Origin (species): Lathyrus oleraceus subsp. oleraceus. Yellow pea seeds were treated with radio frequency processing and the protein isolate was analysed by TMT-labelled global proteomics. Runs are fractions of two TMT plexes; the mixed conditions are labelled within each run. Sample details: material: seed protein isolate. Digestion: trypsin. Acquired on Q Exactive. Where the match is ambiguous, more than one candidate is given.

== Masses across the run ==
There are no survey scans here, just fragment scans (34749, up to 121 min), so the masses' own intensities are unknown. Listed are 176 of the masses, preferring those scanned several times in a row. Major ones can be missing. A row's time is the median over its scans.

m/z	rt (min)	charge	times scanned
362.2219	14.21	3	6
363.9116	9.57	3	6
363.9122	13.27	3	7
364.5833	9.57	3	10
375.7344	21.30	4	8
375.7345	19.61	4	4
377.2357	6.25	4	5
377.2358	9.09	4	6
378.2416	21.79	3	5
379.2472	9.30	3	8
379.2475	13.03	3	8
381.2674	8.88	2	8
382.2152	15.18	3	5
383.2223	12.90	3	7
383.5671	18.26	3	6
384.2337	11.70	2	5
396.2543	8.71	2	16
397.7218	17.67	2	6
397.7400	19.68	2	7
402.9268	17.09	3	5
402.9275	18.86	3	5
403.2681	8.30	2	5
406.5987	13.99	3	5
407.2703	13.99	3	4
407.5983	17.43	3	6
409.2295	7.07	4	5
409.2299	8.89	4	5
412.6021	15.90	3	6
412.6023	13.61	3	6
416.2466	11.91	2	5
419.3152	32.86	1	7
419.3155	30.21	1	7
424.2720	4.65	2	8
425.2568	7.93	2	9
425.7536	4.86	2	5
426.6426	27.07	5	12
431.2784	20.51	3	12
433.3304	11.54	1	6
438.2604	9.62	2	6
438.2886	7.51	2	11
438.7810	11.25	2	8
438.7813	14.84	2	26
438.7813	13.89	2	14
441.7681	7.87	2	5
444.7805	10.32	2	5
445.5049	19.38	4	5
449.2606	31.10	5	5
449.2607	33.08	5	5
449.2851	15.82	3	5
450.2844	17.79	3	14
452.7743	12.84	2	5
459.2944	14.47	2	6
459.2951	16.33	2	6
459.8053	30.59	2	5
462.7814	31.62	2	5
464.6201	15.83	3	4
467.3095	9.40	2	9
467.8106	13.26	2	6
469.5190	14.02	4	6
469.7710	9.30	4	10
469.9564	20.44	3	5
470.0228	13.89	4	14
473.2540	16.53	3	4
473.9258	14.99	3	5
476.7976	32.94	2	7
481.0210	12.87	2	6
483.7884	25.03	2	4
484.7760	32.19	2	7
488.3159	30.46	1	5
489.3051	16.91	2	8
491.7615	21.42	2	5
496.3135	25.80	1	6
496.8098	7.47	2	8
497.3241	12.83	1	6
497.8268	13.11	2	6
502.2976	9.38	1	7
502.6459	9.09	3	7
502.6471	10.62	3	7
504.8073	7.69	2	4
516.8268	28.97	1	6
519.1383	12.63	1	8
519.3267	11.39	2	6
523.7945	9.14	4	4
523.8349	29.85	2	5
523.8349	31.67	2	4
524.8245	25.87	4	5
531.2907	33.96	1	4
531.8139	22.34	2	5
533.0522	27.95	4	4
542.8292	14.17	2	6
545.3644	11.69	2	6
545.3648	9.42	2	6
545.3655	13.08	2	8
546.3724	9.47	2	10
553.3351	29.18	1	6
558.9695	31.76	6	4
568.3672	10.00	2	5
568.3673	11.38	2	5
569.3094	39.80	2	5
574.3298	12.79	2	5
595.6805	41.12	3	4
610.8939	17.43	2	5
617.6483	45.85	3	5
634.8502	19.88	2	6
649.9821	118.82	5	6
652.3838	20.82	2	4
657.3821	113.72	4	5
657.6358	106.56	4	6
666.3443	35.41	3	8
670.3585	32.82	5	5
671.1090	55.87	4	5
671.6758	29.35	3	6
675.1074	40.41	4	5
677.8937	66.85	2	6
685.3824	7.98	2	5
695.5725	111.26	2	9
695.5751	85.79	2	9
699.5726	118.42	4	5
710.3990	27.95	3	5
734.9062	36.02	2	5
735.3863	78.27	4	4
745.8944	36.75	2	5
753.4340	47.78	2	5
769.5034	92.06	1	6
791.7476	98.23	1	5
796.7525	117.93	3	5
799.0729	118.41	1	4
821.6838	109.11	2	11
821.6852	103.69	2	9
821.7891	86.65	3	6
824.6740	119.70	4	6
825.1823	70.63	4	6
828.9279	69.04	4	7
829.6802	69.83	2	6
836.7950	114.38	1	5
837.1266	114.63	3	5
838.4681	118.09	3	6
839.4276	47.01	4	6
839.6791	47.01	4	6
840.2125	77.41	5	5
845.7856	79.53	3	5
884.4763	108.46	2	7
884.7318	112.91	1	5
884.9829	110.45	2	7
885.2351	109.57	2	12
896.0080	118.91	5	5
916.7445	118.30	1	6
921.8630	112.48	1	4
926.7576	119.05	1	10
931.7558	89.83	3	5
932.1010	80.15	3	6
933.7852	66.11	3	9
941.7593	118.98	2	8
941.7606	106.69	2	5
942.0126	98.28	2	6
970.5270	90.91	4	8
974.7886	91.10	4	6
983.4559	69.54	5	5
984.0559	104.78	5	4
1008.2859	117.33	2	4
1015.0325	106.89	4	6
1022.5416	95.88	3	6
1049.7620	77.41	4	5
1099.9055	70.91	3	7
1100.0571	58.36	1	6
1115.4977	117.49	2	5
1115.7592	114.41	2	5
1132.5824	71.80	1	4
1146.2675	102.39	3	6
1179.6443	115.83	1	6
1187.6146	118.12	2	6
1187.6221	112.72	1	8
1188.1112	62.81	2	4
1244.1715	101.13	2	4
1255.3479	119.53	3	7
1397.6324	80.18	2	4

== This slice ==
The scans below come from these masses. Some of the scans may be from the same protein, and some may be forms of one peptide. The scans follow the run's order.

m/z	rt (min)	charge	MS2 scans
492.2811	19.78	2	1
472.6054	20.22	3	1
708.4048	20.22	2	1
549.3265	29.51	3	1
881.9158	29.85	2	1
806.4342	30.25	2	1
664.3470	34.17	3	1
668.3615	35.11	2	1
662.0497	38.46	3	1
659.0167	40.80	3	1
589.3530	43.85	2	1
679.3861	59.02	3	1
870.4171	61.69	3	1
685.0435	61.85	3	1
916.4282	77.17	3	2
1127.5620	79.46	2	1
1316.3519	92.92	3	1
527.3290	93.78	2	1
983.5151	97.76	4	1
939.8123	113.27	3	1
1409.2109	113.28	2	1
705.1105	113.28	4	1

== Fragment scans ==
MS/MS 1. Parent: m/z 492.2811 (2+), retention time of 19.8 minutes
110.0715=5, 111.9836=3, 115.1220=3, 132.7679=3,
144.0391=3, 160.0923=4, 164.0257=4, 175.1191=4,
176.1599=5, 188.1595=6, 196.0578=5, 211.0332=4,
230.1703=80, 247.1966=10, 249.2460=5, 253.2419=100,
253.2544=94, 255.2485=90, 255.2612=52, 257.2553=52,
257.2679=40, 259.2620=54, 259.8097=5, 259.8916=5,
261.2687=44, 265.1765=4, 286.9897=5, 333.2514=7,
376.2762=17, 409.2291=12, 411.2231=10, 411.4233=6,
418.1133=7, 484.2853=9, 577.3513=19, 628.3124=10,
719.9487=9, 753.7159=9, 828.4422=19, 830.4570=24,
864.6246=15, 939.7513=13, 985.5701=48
Identified fragments: no ion series assigned
Best match: none found

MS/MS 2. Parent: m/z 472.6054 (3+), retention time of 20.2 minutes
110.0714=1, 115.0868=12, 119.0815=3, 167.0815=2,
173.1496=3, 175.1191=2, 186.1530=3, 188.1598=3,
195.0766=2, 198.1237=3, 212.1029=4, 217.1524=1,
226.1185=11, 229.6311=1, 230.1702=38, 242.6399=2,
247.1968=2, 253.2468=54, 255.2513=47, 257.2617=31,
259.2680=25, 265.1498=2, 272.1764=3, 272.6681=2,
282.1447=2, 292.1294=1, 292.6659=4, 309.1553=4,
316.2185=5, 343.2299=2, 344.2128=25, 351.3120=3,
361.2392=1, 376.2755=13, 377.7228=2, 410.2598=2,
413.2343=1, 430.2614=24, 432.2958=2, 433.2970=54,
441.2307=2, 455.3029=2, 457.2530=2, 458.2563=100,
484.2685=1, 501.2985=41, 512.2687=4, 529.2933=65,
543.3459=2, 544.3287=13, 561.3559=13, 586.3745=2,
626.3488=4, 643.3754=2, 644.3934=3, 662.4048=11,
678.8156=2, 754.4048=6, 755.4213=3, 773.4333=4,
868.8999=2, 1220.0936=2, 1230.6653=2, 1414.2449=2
Identified fragments:
- 458.2563: b(2)
- 529.2933: b(3)
- 433.2970: y(2)
- 501.2985: a(3)
- 230.1702: intact tag
- 344.2128: b(1)
- 430.2614: a(2)
- 376.2755: y(1)
- 544.3287: y(3)-NH3
- 561.3559: y(3)
- 226.1185: int. PQ
- 662.4048: y(4)
- 754.4048: b(5)
- 316.2185: a(1)
- 626.3488: b(4)
- 773.4333: y(5)-NH3
- 512.2687: b(3)-NH3
- 198.1237: int. PQ-CO
- 644.3934: y(4)-H2O
- 441.2307: b(2)-NH3
- 272.6681: y(3)-NH3++
- 543.3459: y(3)-H2O
- 217.1524: y(2)++
Best match: (tmt)-NNAPQTQGK(tmt)
Conf.: 99%
Other contenders: none

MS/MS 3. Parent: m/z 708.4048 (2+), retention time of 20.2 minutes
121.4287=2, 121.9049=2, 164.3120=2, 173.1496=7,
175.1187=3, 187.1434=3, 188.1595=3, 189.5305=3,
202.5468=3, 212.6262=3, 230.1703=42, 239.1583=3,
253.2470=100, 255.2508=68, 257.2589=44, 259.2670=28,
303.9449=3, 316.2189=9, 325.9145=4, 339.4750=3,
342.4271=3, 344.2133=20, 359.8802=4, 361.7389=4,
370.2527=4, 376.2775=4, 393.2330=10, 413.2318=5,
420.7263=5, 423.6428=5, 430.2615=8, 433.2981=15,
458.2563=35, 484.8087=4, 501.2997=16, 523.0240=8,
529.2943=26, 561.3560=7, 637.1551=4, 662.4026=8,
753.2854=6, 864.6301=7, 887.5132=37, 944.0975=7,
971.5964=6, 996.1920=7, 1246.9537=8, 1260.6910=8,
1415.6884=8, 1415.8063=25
Same neutral mass as scan 2, at another charge and at about the same time. Recurring here: scan 2's b(1), b(2), b(3), y(1), y(2), y(3) and y(4).
Identified fragments:
- 230.1703: intact tag
- 887.5132: y(6)
- 458.2563: b(2)
- 529.2943: b(3)
- 1415.8063: precursor
- 344.2133: b(1)
- 501.2997: a(3)
- 433.2981: y(2)
- 316.2189: a(1)
- 430.2615: a(2)
- 662.4026: y(4)
- 561.3560: y(3)
- 376.2775: y(1)
Best match: (tmt)-NNAPQTQGK(tmt)
Conf.: 99%
Other contenders: none

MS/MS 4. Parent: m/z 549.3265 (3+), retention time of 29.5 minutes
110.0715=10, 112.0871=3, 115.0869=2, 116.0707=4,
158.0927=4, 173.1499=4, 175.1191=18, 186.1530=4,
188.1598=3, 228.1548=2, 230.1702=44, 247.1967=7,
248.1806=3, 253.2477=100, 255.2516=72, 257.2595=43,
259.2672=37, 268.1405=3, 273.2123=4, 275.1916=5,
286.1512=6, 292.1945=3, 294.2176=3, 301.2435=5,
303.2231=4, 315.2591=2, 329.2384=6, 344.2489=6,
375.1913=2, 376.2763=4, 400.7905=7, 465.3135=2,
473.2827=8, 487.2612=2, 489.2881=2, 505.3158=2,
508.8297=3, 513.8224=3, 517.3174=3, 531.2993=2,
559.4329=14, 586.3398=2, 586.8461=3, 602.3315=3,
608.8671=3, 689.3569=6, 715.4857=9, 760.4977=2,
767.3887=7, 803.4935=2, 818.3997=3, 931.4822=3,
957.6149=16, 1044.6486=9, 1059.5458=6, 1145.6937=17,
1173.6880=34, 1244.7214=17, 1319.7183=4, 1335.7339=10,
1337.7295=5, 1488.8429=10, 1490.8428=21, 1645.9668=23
Identified fragments:
- 230.1702: intact tag
- 1173.6880: b(6)
- 1645.9668: precursor
- 175.1191: y(1)
- 1244.7214: b(7)
- 1145.6937: a(6)
- 957.6149: b(4)
- 559.4329: a(1)
- 1044.6486: b(5)
- 715.4857: b(2)
- 473.2827: y(4)
- 689.3569: y(6)
- 1059.5458: y(9)
- 286.1512: y(2)-NH3
- 158.0927: y(1)-NH3
- 112.0871: R-NH3 immonium
- 931.4822: y(8)
- 818.3997: y(7)
- 294.2176: b(1)++
- 602.3315: y(5)
- 513.8224: b(5)-H2O++
Best match: (tmt)-K(tmt)QLESEAVQR
Conf.: 99%
Other contenders: none

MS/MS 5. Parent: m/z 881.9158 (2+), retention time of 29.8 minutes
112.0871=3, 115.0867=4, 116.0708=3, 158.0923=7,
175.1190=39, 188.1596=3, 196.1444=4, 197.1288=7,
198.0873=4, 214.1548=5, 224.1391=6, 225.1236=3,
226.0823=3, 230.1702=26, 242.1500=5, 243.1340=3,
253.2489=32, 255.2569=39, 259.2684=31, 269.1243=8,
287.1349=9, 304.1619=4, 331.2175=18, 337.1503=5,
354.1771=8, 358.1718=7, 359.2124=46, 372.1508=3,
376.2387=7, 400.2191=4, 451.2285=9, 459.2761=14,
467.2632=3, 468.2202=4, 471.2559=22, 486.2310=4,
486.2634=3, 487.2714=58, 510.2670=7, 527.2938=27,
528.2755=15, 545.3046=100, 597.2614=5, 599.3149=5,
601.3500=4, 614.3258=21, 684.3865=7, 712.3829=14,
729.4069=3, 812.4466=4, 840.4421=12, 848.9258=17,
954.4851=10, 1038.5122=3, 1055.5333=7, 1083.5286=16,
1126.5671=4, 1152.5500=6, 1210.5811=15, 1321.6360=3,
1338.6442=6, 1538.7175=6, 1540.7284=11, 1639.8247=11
Identified fragments: no ion series assigned
Best match: none found

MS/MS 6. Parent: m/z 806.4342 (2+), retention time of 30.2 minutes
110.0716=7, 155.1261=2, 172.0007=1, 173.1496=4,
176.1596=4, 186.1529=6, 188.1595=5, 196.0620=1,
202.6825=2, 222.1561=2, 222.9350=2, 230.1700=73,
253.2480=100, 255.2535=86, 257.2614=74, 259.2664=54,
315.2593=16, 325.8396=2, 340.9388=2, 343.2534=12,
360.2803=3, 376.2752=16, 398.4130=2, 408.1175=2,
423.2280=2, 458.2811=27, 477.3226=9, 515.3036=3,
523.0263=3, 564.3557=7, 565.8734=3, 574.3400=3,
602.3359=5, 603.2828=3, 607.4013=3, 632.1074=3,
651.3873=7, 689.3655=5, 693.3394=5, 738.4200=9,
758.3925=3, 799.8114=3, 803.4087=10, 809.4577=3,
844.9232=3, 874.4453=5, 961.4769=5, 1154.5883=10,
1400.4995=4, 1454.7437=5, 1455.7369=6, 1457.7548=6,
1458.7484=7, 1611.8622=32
Identified fragments:
- 230.1700: intact tag
- 1611.8622: precursor
- 458.2811: b(2)
- 376.2752: y(1)
- 315.2593: a(1)
- 343.2534: b(1)
- 1154.5883: y(10)
- 803.4087: b(6)
- 477.3226: y(2)
- 738.4200: y(5)
- 564.3557: y(3)
- 651.3873: y(4)
- 602.3359: b(4)
- 874.4453: b(7)
- 689.3655: b(5)
- 961.4769: b(8)
- 809.4577: y(6)
- 574.3400: a(4)
- 515.3036: b(3)
Best match: (tmt)-LDGSSNASSSTK(tmt)
Conf.: 99%
Other contenders: none

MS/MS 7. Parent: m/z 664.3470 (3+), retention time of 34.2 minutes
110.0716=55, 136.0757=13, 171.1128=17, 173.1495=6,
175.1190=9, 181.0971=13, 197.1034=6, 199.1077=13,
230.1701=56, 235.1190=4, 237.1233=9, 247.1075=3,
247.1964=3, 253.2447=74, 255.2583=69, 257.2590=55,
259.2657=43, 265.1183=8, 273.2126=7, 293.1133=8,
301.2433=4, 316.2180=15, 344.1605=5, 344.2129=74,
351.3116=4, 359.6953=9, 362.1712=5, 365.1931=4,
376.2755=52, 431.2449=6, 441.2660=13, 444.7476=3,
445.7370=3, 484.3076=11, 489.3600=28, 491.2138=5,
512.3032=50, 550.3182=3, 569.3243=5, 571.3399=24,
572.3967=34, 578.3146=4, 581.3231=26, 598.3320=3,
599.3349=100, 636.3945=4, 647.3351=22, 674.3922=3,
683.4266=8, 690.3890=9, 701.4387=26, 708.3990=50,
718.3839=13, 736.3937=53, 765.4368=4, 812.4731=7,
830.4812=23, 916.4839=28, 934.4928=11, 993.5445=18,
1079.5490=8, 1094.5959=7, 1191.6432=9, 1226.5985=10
Identified fragments:
- 599.3349: b(4)
- 344.2129: b(1)
- 230.1701: intact tag
- 110.0716: H immonium
- 736.3937: b(5)
- 376.2755: y(1)
- 708.3990: a(5)
- 512.3032: b(3)
- 572.3967: y(3)-CH4SO
- 916.4839: b(7)-H2O
- 489.3600: y(2)
- 701.4387: y(4)-CH4SO
- 581.3231: b(4)-H2O
- 571.3399: a(4)
- 830.4812: y(5)-CH4SO
- 993.5445: y(6)-CH4SO
- 171.1128: int. PT-CO
- 316.2180: a(1)
- 718.3839: b(5)-H2O
- 181.0971: int. PT-H2O
- 136.0757: Y immonium
- 199.1077: int. PT
- 441.2660: b(2)
- 484.3076: a(3)
- 934.4928: b(7)
- 1226.5985: b(9)
- 237.1233: int. TY-CO
- 1191.6432: y(8)-CH4SO
- 359.6953: b(5)-H2O++
- 1079.5490: b(8)-H2O
- 293.1133: int. YE
- 265.1183: int. TY
- 1094.5959: y(7)-CH4SO
- 344.1605: int. PTY-H2O
- 362.1712: int. PTY
- 491.2138: int. PTYE
- 235.1190: int. HP
- 636.3945: y(3)
- 765.4368: y(4)
- 247.1075: int. TY-H2O
Best match: (tmt)-NPASHPTYEEM(ox)IK(tmt)
Conf.: 99%
Other contenders: none

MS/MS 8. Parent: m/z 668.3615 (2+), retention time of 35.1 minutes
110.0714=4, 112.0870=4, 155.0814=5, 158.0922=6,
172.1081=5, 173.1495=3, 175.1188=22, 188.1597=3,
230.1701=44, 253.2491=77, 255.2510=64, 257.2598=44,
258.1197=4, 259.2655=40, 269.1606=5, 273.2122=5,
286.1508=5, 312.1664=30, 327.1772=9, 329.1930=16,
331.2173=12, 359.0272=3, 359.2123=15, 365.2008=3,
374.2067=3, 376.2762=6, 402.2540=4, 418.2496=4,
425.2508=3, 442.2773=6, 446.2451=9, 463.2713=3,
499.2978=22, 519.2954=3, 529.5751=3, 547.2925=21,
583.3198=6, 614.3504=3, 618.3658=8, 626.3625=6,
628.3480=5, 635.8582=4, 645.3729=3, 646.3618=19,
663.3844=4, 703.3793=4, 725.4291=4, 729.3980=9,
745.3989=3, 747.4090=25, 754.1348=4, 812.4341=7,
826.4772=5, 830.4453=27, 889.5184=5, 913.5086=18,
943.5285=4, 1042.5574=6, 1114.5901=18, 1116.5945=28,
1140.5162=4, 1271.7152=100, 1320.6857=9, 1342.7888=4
Identified fragments:
- 230.1701: intact tag
- 312.1664: y(3)-NH3
- 830.4453: b(6)-CH4SO
- 747.4090: b(5)
- 175.1188: y(1)
- 547.2925: b(3)
- 646.3618: b(4)
- 913.5086: y(9)-CH4SO
- 329.1930: y(3)
- 359.2123: b(1)
- 331.2173: a(1)
- 446.2451: b(2)
- 729.3980: b(5)-H2O
- 618.3658: a(4)
- 158.0922: y(1)-NH3
- 442.2773: y(4)
- 626.3625: y(6)-CH4SO
- 826.4772: y(8)-CH4SO
- 628.3480: b(4)-H2O
- 725.4291: y(7)-CH4SO
- 112.0870: R-NH3 immonium
- 943.5285: b(7)-CH4SO
- 418.2496: a(2)
- 425.2508: y(4)-NH3
- 519.2954: a(3)
Best match: (tmt)-ESTVTM(ox)IPGR
Conf.: 99%
Other contenders: none

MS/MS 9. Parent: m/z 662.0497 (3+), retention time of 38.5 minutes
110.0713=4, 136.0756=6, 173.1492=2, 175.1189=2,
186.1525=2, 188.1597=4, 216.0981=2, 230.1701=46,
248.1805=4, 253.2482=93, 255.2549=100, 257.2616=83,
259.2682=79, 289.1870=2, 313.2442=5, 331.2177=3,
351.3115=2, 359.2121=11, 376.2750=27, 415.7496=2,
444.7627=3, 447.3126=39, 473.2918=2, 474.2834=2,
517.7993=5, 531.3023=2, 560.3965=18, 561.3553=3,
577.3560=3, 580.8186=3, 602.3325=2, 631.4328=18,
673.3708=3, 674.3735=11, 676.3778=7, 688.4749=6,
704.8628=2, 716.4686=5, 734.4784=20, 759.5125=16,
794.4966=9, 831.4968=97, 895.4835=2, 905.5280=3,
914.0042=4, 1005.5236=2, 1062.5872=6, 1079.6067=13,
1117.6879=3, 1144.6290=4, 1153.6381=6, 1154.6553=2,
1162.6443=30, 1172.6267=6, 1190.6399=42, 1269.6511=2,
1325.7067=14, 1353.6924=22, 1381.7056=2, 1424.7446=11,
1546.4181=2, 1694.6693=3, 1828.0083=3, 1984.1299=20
Identified fragments:
- 831.4968: b(3)
- 230.1701: intact tag
- 1190.6399: b(7)
- 447.3126: y(2)
- 1162.6443: a(7)
- 376.2750: y(1)
- 1353.6924: b(8)
- 1984.1299: precursor
- 560.3965: y(3)
- 631.4328: y(4)
- 1325.7067: a(8)
- 1424.7446: b(9)
- 359.2121: b(1)
- 794.4966: y(5)
- 136.0756: Y immonium
- 688.4749: a(2)
- 1172.6267: b(7)-H2O
- 1153.6381: y(9)
- 1062.5872: b(6)
- 716.4686: b(2)
- 444.7627: b(4)++
- 331.2177: a(1)
- 905.5280: y(6)-NH3
Best match: (tmt)-EK(tmt)N(deam)GSSQYAIAK(tmt)
Conf.: 99%
Other contenders: none

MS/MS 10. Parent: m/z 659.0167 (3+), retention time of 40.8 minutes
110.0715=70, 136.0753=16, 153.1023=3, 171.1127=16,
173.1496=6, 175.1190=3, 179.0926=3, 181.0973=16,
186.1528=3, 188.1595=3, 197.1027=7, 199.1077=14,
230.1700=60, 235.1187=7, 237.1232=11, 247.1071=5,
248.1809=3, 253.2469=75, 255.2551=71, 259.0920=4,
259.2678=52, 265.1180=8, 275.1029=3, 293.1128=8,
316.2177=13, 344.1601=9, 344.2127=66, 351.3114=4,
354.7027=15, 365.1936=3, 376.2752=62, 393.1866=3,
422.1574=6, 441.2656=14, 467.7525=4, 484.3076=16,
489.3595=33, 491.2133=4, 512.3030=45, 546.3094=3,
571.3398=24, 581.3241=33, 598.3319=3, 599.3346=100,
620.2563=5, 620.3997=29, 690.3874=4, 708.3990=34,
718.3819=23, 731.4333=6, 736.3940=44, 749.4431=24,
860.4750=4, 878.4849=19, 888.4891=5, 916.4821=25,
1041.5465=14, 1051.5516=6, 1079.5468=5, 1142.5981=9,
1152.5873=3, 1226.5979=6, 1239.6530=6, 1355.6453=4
Against scan 7, this peptide measures about 15.99 Da lighter. The peaks in common include scan 7's b(1), b(2), b(3), b(4), b(5), b(9), y(1) and y(2). Moved by the same mass: scan 7's y(3) to 620.3997, y(4) to 749.4431.
Identified fragments:
- 599.3346: b(4)
- 110.0715: H immonium
- 344.2127: b(1)
- 376.2752: y(1)
- 230.1700: intact tag
- 512.3030: b(3)
- 736.3940: b(5)
- 708.3990: a(5)
- 489.3595: y(2)
- 581.3241: b(4)-H2O
- 620.3997: y(3)
- 916.4821: b(7)-H2O
- 749.4431: y(4)
- 571.3398: a(4)
- 718.3819: b(5)-H2O
- 878.4849: y(5)
- 171.1127: int. PT-CO
- 136.0753: Y immonium
- 181.0973: int. PT-H2O
- 484.3076: a(3)
- 1041.5465: y(6)
- 441.2656: b(2)
- 199.1077: int. PT
- 316.2177: a(1)
- 237.1232: int. TY-CO
- 1142.5981: y(7)
- 265.1180: int. TY
- 293.1128: int. YE
- 235.1187: int. HP
- 731.4333: y(4)-H2O
- 1239.6530: y(8)
- 1226.5979: b(9)
- 422.1574: int. YEE
- 620.2563: int. PTYEE
- 247.1071: int. TY-H2O
- 1079.5468: b(8)-H2O
- 1355.6453: b(10)
- 467.7525: b(7)++
- 860.4750: y(5)-H2O
- 491.2133: int. PTYE
- 259.0920: int. EE
- 275.1029: int. YE-H2O
- 393.1866: int. PASH
Best match: (tmt)-NPASHPTYEEMIK(tmt)
Conf.: 99%
Other contenders: none

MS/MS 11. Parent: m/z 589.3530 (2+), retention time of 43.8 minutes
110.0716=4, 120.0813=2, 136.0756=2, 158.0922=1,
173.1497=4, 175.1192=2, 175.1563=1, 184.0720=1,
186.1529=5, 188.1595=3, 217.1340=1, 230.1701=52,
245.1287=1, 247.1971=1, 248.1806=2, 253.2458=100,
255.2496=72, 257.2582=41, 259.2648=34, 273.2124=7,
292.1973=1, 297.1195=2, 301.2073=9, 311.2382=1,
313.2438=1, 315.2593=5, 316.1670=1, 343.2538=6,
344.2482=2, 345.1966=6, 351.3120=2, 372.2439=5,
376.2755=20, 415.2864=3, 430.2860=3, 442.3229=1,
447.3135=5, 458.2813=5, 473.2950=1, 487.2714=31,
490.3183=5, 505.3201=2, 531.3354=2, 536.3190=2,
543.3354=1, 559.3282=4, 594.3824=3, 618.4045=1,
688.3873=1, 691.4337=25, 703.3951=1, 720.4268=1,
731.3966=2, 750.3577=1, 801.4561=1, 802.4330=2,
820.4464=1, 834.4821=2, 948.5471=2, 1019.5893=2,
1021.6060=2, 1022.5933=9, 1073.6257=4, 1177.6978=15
Identified fragments:
- 230.1701: intact tag
- 487.2714: b(3)
- 691.4337: y(4)
- 376.2755: y(1)
- 1177.6978: precursor
- 301.2073: b(1)
- 273.2124: a(1)
- 372.2439: b(2)
- 447.3135: y(2)
- 594.3824: y(3)
- 430.2860: y(2)-NH3
- 731.3966: b(5)
- 802.4330: b(6)
- 344.2482: a(2)
- 120.0813: F immonium
- 316.1670: int. PFA
- 703.3951: a(5)
Best match: (tmt)-AADPFAK(tmt)
Conf.: 99%
Other contenders: none

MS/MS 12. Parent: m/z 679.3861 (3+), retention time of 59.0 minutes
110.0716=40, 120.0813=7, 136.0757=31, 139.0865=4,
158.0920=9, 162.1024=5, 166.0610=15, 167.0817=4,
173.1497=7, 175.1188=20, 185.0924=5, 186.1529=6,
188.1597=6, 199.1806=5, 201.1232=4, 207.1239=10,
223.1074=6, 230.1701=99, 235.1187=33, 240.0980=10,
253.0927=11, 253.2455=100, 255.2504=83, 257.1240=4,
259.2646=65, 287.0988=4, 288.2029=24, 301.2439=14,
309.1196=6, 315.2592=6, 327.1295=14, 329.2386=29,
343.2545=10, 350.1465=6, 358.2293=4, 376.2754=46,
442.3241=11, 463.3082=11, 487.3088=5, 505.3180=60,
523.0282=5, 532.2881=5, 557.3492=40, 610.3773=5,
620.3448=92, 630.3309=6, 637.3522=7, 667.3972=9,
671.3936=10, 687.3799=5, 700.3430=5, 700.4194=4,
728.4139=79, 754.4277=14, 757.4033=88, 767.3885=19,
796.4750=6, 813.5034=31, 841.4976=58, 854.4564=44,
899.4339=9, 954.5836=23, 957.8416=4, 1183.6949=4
Identified fragments:
- 230.1701: intact tag
- 620.3448: y(3)
- 757.4033: y(4)
- 728.4139: b(5)
- 505.3180: y(2)
- 841.4976: b(6)
- 376.2754: y(1)
- 854.4564: y(5)
- 110.0716: H immonium
- 557.3492: b(3)
- 235.1187: int. PH
- 813.5034: a(6)
- 329.2386: b(1)
- 954.5836: b(7)
- 301.2439: a(1)
- 253.0927: int. HD
- 442.3241: b(2)
- 671.3936: b(4)
- 207.1239: int. PH-CO
- 350.1465: int. DPH
- 487.3088: y(2)-H2O
- 287.0988: int. DNG
- 700.4194: a(5)
Best match: (tmt)-VLDNGLLIDPHDEK(tmt)
Conf.: 99%
Other contenders: none

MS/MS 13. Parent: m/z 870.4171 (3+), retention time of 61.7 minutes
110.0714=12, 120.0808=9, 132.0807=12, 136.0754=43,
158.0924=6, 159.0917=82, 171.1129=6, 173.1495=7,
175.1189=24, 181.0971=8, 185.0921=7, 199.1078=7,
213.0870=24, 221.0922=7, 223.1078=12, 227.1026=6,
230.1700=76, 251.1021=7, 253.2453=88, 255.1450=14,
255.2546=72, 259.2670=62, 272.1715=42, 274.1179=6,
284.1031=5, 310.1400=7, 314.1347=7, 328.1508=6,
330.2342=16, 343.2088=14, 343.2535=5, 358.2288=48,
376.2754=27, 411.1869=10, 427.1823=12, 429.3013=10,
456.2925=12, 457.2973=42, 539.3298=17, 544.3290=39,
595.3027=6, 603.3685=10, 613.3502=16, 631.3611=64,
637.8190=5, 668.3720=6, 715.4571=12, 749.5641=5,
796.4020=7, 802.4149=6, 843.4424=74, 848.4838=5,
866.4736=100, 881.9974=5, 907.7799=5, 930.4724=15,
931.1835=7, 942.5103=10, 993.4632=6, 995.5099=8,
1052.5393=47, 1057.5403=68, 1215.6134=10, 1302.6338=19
Identified fragments:
- 866.4736: y(8)-CH4SO
- 159.0917: W immonium
- 230.1700: intact tag
- 843.4424: b(6)
- 1057.5403: b(8)
- 631.3611: b(4)
- 358.2288: b(1)
- 1052.5393: y(10)-CH4SO
- 136.0754: Y immonium
- 272.1715: y(2)
- 457.2973: b(2)
- 544.3290: b(3)
- 175.1189: y(1)
- 213.0870: int. PD
- 1302.6338: y(12)-CH4SO
- 539.3298: y(5)-CH4SO
- 613.3502: b(4)-H2O
- 330.2342: a(1)
- 930.4724: y(8)
- 255.1450: y(2)-NH3
- 343.2088: y(3)
- 456.2925: y(4)
- 427.1823: int. PDVD
- 223.1078: int. SY-CO
- 942.5103: b(7)
- 603.3685: a(4)
- 429.3013: a(2)
- 181.0971: int. PT-H2O
- 995.5099: y(9)-CH4SO
- 310.1400: int. EPT-H2O
- 199.1078: int. PT
- 221.0922: int. YG
- 251.1021: int. SY
- 185.0921: int. SP
- 158.0924: y(1)-NH3
- 668.3720: y(6)-CH4SO
- 274.1179: int. WS
- 171.1129: int. PT-CO
- 227.1026: int. EP
- 328.1508: int. EPT
Best match: (tmt)-QVSSPDVDWSYGEPTEM(ox)LAPR
Conf.: 99%
Other contenders: none

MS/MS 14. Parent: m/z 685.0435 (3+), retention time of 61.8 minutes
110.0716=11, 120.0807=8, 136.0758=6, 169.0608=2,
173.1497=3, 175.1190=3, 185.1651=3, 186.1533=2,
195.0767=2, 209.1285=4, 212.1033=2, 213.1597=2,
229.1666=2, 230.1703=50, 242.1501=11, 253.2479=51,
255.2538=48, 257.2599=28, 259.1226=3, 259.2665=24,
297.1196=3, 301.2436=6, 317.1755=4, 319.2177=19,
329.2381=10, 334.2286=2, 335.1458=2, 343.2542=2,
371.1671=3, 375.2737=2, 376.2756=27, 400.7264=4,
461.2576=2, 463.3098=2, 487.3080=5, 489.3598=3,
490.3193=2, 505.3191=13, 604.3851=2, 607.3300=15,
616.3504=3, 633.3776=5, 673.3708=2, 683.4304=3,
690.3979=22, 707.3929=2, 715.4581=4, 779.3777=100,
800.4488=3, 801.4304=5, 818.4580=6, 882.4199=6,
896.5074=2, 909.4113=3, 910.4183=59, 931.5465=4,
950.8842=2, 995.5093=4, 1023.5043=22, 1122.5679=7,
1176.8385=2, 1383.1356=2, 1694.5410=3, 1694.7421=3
Identified fragments:
- 779.3777: b(5)
- 910.4183: b(6)
- 230.1703: intact tag
- 376.2756: y(1)
- 1023.5043: b(7)
- 690.3979: y(4)
- 607.3300: b(3)
- 505.3191: y(2)
- 242.1501: int. LQ
- 329.2381: b(1)
- 1122.5679: b(8)
- 818.4580: y(5)
- 301.2436: a(1)
- 136.0758: Y immonium
- 882.4199: a(6)
- 801.4304: y(5)-NH3
- 633.3776: y(3)
- 487.3080: y(2)-H2O
- 400.7264: y(5)-H2O++
- 931.5465: y(6)
- 995.5093: a(7)
- 616.3504: y(3)-NH3
- 185.1651: int. IV-CO
- 800.4488: y(5)-H2O
- 673.3708: y(4)-NH3
- 213.1597: int. IV
Best match: (tmt)-VYDGDMIVLQGQEK(tmt)
Conf.: 99%
Other contenders: none

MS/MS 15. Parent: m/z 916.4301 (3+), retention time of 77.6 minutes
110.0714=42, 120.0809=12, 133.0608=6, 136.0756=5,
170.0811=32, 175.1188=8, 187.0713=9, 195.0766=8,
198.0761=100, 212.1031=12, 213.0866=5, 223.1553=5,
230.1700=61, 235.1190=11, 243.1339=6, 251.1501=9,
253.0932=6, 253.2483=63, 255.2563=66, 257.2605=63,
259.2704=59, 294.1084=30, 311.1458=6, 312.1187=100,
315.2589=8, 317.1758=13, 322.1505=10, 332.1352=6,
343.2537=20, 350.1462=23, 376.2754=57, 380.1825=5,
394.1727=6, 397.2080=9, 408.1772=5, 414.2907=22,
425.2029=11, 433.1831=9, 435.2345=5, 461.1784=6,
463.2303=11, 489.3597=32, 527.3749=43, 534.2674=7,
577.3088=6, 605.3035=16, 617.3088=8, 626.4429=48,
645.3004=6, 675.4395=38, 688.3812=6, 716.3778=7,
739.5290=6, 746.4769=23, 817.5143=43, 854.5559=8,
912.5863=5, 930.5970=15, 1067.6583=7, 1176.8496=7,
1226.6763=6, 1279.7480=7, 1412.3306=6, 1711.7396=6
Identified fragments: no ion series assigned
Best match: no peptide assigned

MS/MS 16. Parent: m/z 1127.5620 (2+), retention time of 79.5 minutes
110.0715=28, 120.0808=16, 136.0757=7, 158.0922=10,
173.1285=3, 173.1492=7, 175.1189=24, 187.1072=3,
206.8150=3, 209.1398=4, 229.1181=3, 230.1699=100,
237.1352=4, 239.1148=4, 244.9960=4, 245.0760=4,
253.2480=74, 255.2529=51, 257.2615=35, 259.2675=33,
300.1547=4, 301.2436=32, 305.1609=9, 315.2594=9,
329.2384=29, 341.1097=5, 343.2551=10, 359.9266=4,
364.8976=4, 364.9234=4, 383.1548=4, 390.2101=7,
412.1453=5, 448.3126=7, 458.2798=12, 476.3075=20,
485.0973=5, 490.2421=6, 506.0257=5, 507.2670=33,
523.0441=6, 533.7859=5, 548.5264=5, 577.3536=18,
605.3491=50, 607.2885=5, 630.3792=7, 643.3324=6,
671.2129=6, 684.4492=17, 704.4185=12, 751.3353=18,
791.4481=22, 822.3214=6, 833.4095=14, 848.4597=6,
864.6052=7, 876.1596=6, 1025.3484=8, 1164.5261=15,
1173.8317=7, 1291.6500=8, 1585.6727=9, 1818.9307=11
Identified fragments:
- 230.1699: intact tag
- 605.3491: b(3)
- 507.2670: y(4)
- 301.2436: a(1)
- 329.2384: b(1)
- 175.1189: y(1)
- 791.4481: b(5)
- 476.3075: b(2)
- 577.3536: a(3)
- 751.3353: y(6)
- 120.0808: F immonium
- 1164.5261: y(10)
- 704.4185: b(4)
- 158.0922: y(1)-NH3
- 305.1609: y(2)-NH3
- 448.3126: a(2)
- 490.2421: y(4)-NH3
- 300.1547: int. LAD
Best match: (tmt)-VFEVSLADLQGDEDNAFR
Conf.: 99%
Other contenders: none

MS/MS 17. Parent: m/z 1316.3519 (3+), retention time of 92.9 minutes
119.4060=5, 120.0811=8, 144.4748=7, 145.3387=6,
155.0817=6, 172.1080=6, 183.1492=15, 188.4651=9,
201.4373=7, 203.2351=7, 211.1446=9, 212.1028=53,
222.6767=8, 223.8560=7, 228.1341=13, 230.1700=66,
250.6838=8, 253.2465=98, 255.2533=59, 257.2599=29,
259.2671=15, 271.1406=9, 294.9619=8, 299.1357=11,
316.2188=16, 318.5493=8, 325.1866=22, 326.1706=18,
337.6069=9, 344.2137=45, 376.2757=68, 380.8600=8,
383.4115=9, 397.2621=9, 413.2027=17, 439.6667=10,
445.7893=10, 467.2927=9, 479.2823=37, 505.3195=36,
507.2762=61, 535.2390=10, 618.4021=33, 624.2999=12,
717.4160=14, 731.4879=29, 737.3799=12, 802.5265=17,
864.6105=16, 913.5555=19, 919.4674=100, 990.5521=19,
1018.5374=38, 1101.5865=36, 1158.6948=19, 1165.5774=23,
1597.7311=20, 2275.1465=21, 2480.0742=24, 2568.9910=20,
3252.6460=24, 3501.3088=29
Identified fragments:
- 919.4674: b(6)
- 376.2757: y(1)
- 230.1700: intact tag
- 507.2762: b(2)
- 344.2137: b(1)
- 1018.5374: b(7)
- 479.2823: a(2)
- 505.3195: y(2)
- 1101.5865: b(8)-CH4SO
- 618.4021: y(3)
- 731.4879: y(4)
- 1165.5774: b(8)
- 325.1866: int. PNI
- 990.5521: a(7)
- 913.5555: y(6)-NH3
- 1158.6948: y(8)
- 326.1706: int. PLD
- 413.2027: int. PLSD
- 802.5265: y(5)
- 316.2188: a(1)
- 717.4160: b(4)
- 624.2999: int. PLDSPN
- 299.1357: int. SPN
- 271.1406: int. QAA
Best match: (tmt)-NYPLSDVM(ox)PLDSPNIVQAAEGSSSADIQALLEK(tmt)
Conf.: 90%
Other contenders: none

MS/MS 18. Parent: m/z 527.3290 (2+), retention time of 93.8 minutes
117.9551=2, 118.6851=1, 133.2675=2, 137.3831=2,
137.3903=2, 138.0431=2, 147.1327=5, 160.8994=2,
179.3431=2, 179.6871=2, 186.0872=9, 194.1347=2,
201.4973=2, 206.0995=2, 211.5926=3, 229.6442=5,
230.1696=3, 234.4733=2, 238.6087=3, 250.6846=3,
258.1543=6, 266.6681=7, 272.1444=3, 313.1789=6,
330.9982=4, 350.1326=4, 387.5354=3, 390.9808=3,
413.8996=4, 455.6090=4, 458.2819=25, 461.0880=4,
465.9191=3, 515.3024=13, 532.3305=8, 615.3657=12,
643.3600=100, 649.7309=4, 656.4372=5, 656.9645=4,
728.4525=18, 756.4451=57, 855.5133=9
Identified fragments: no ion series assigned
Best match: unknown

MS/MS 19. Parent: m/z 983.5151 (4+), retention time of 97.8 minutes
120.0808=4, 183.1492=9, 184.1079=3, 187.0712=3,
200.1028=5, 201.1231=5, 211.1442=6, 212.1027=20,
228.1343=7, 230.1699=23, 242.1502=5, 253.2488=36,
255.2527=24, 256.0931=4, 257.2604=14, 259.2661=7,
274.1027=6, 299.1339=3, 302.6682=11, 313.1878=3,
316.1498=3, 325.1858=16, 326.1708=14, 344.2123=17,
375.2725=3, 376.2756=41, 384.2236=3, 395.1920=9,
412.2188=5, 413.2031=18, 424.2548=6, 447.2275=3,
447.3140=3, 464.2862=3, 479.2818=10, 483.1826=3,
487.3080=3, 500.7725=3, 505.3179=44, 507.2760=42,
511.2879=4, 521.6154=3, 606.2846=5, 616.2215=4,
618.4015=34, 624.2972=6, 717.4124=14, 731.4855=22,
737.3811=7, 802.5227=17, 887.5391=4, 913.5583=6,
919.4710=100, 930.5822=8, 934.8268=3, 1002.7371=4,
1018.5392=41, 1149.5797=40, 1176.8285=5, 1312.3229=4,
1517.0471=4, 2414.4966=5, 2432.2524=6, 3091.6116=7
Against scan 17, this peptide measures about 16.00 Da lighter. Recurring here: that scan's b(4), b(6), b(7), y(1), y(2), y(3), y(4) and y(5). Moved by the same mass: scan 17's b(8) to 1149.5797.
Identified fragments:
- 919.4710: b(6)
- 505.3179: y(2)
- 507.2760: b(2)
- 1018.5392: b(7)
- 376.2756: y(1)
- 1149.5797: b(8)
- 618.4015: y(3)
- 230.1699: intact tag
- 731.4855: y(4)
- 212.1027: int. PN
- 413.2031: int. PLSD
- 344.2123: b(1)
- 802.5227: y(5)
- 325.1858: int. PNI
- 717.4124: b(4)
- 326.1708: int. PLD
- 479.2818: a(2)
- 183.1492: int. PL-CO
- 930.5822: y(6)
- 228.1343: int. NI
- 211.1442: int. PL
- 424.2548: int. PNIV
- 913.5583: y(6)-NH3
- 274.1027: int. EGS
- 624.2972: int. PLDSPN
- 412.2188: int. SPNI
- 242.1502: int. IQ
- 201.1231: int. LS
- 200.1028: int. QA
- 256.0931: int. EGS-H2O
- 184.1079: int. PN-CO
- 299.1339: int. SPN
- 316.1498: int. LSD
- 187.0712: int. EG
- 487.3080: y(2)-H2O
- 313.1878: int. IQA
Best match: (tmt)-NYPLSDVMPLDSPNIVQAAEGSSSADIQALLEK(tmt)
Conf.: 90%
Other contenders: none

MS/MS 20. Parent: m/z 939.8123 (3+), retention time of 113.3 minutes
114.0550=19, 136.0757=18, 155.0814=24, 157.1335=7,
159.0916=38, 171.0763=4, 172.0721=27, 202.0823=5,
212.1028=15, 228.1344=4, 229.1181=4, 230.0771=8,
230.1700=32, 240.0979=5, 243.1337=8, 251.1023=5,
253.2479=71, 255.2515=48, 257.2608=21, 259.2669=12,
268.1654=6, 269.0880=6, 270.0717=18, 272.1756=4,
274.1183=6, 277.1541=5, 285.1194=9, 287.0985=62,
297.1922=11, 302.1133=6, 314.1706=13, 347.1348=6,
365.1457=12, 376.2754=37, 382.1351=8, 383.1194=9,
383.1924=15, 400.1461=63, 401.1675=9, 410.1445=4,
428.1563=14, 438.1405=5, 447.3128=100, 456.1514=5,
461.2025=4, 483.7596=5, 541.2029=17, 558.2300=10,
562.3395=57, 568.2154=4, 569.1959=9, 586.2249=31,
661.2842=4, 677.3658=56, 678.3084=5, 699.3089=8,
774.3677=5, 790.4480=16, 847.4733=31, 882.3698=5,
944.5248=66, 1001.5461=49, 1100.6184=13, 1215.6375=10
Identified fragments:
- 447.3128: y(2)
- 944.5248: y(7)
- 400.1461: b(4)
- 287.0985: int. GND
- 562.3395: y(3)
- 677.3658: y(4)
- 1001.5461: y(8)
- 159.0916: W immonium
- 376.2754: y(1)
- 230.1700: intact tag
- 586.2249: b(5)
- 847.4733: y(6)
- 172.0721: int. GN
- 155.0814: int. GP
- 114.0550: b(1)
- 136.0757: Y immonium
- 790.4480: y(5)
- 212.1028: int. GPG
- 383.1924: int. PGLD
- 1100.6184: y(9)
- 314.1706: int. LEA
- 365.1457: int. NSY
- 1215.6375: y(10)
- 558.2300: a(5)
- 569.1959: b(5)-NH3
- 285.1194: b(3)
- 383.1194: b(4)-NH3
- 401.1675: int. GLDD
- 382.1351: b(4)-H2O
- 243.1337: int. LE
- 699.3089: b(6)
- 230.0771: int. ND
- 302.1133: int. DW
- 347.1348: int. NSY-H2O
- 268.1654: int. PGL
- 274.1183: int. DW-CO
- 277.1541: int. YL
- 202.0823: int. NS
- 251.1023: int. SY
- 882.3698: b(8)-H2O
- 568.2154: b(5)-H2O
- 171.0763: b(2)
- 229.1181: int. LD
- 228.1344: int. LN
Best match: (ac)-AGNDWLNSYLEAILDVGPGLDDAK(tmt)
Conf.: 99%
Other contenders: none

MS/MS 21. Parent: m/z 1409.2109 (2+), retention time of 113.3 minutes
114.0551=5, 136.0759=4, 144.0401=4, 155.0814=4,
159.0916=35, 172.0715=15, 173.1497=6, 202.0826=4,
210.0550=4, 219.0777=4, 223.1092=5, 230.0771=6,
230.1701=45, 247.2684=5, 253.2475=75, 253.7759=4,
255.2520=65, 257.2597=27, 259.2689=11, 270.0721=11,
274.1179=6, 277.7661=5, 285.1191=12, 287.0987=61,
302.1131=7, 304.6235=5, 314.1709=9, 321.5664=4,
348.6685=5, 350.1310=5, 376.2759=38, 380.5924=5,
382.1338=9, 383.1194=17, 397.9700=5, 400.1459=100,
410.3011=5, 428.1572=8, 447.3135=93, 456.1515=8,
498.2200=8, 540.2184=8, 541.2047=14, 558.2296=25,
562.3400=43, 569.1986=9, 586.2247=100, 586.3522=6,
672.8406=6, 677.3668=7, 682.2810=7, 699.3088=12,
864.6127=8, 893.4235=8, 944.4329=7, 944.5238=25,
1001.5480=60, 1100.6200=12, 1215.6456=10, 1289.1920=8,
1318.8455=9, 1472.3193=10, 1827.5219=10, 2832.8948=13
The same neutral mass as scan 20, in a different charge state and at about the same time. Shared peaks include that scan's y(1), y(2), y(3), y(4), y(7), y(8), y(9) and y(10).
Identified fragments:
- 586.2247: b(5)
- 400.1459: b(4)
- 447.3135: y(2)
- 287.0987: int. GND
- 1001.5480: y(8)
- 230.1701: intact tag
- 562.3400: y(3)
- 376.2759: y(1)
- 159.0916: W immonium
- 558.2296: a(5)
- 944.5238: y(7)
- 383.1194: b(4)-NH3
- 172.0715: int. GN
- 699.3088: b(6)
- 285.1191: b(3)
- 1100.6200: y(9)
- 1215.6456: y(10)
- 569.1986: b(5)-NH3
- 382.1338: b(4)-H2O
- 314.1709: int. LEA
- 498.2200: int. PGLDD
- 682.2810: b(6)-NH3
- 677.3668: y(4)
- 302.1131: int. DW
- 274.1179: int. DW-CO
- 230.0771: int. ND
- 114.0551: b(1)
- 202.0826: int. NS
- 155.0814: int. GP
- 136.0759: Y immonium
Best match: (ac)-AGNDWLNSYLEAILDVGPGLDDAK(tmt)
Conf.: 99%
Other contenders: none

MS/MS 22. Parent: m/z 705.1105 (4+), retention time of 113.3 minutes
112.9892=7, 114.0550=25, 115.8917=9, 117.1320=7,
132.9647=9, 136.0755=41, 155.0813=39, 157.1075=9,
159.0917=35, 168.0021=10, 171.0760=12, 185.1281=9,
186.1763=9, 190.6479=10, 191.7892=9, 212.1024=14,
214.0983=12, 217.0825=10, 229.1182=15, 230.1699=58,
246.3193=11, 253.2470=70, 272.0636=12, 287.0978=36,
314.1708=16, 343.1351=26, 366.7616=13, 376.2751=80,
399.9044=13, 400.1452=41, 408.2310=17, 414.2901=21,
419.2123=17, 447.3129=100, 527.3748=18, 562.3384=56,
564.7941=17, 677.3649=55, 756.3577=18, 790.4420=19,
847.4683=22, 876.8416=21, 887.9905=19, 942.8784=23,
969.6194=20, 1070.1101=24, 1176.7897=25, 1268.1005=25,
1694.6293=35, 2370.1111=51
The same neutral mass as scan 20, at another charge and at about the same time. The peaks in common include that scan's b(2), b(4), y(1), y(2), y(3), y(4), y(5) and y(6).
Identified fragments:
- 447.3129: y(2)
- 376.2751: y(1)
- 230.1699: intact tag
- 562.3384: y(3)
- 677.3649: y(4)
- 400.1452: b(4)
- 136.0755: Y immonium
- 287.0978: int. GND
- 159.0917: W immonium
- 114.0550: b(1)
- 847.4683: y(6)
- 790.4420: y(5)
- 314.1708: int. LEA
- 212.1024: int. GPG
- 171.0760: b(2)
Best match: (ac)-AGNDWLNSYLEAILDVGPGLDDAK(tmt)
Conf.: 90%
Other contenders: none

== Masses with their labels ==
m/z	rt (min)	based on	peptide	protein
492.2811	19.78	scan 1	not assigned	-
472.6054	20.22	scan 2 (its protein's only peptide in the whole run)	(tmt)-NNAPQTQGK(tmt)	Uncharacterized protein (A0A9D4VH50) (rests on one peptide)
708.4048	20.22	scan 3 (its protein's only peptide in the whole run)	(tmt)-NNAPQTQGK(tmt)	Uncharacterized protein (A0A9D4VH50) (rests on one peptide)
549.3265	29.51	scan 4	(tmt)-K(tmt)QLESEAVQR	Sucrose-phosphate synthase (A0A9D4X7K4)
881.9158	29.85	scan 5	not assigned	-
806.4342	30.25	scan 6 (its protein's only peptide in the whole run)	(tmt)-LDGSSNASSSTK(tmt)	PI31 proteasome regulator N-terminal domain-containing protein (A0A9D4XY92) (rests on one peptide)
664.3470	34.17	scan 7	(tmt)-NPASHPTYEEM(ox)IK(tmt)	Histone H1 (P08283)
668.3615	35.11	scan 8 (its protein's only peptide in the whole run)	(tmt)-ESTVTM(ox)IPGR	CXXC motif containing zinc binding protein (A0A9D4VZY3) (rests on one peptide)
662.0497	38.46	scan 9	(tmt)-EK(tmt)N(deam)GSSQYAIAK(tmt)	Histone H1 (P08283)
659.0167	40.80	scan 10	(tmt)-NPASHPTYEEMIK(tmt)	Histone H1 (P08283)
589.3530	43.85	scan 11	(tmt)-AADPFAK(tmt)	Small ribosomal subunit protein eS1 (A0A9D5AY71)
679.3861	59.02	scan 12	(tmt)-VLDNGLLIDPHDEK(tmt)	Sucrose-phosphate synthase (A0A9D4X7K4)
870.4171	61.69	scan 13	(tmt)-QVSSPDVDWSYGEPTEM(ox)LAPR	Sucrose-phosphate synthase (A0A9D4X7K4)
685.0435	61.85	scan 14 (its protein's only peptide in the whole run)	(tmt)-VYDGDMIVLQGQEK(tmt)	Rieske domain-containing protein (A0A9D4VT61) (rests on one peptide)
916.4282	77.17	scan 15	not assigned	-
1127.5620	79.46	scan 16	(tmt)-VFEVSLADLQGDEDNAFR	Small ribosomal subunit protein eS1 (A0A9D5AY71)
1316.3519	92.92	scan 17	(tmt)-NYPLSDVM(ox)PLDSPNIVQAAEGSSSADIQALLEK(tmt)	Sucrose-phosphate synthase (A0A9D4X7K4)
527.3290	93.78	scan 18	not assigned	-
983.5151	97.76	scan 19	(tmt)-NYPLSDVMPLDSPNIVQAAEGSSSADIQALLEK(tmt)	Sucrose-phosphate synthase (A0A9D4X7K4)
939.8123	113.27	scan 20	(ac)-AGNDWLNSYLEAILDVGPGLDDAK(tmt)	Sucrose-phosphate synthase (A0A9D4X7K4)
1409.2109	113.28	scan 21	(ac)-AGNDWLNSYLEAILDVGPGLDDAK(tmt)	Sucrose-phosphate synthase (A0A9D4X7K4)
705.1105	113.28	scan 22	(ac)-AGNDWLNSYLEAILDVGPGLDDAK(tmt)	Sucrose-phosphate synthase (A0A9D4X7K4)

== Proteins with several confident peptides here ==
- Scans 4, 12, 13, 17, 19, 20, 21 and 22: 5 peptides of Sucrose-phosphate synthase (KIW84_041248, A0A9D4X7K4). These scans cover residues 2-25, 89-98, 226-246, 615-628 and 1027-1059 of its 1065 residues.
- Scans 7, 9 and 10: 2 peptides of Histone H1 (P08283). These scans cover residues 58-70 and 78-89 of its 265 residues.
- Scans 11 and 16: 2 peptides of Small ribosomal subunit protein eS1 (KIW84_046421, A0A9D5AY71). These scans cover residues 57-63 and 102-119 of its 298 residues.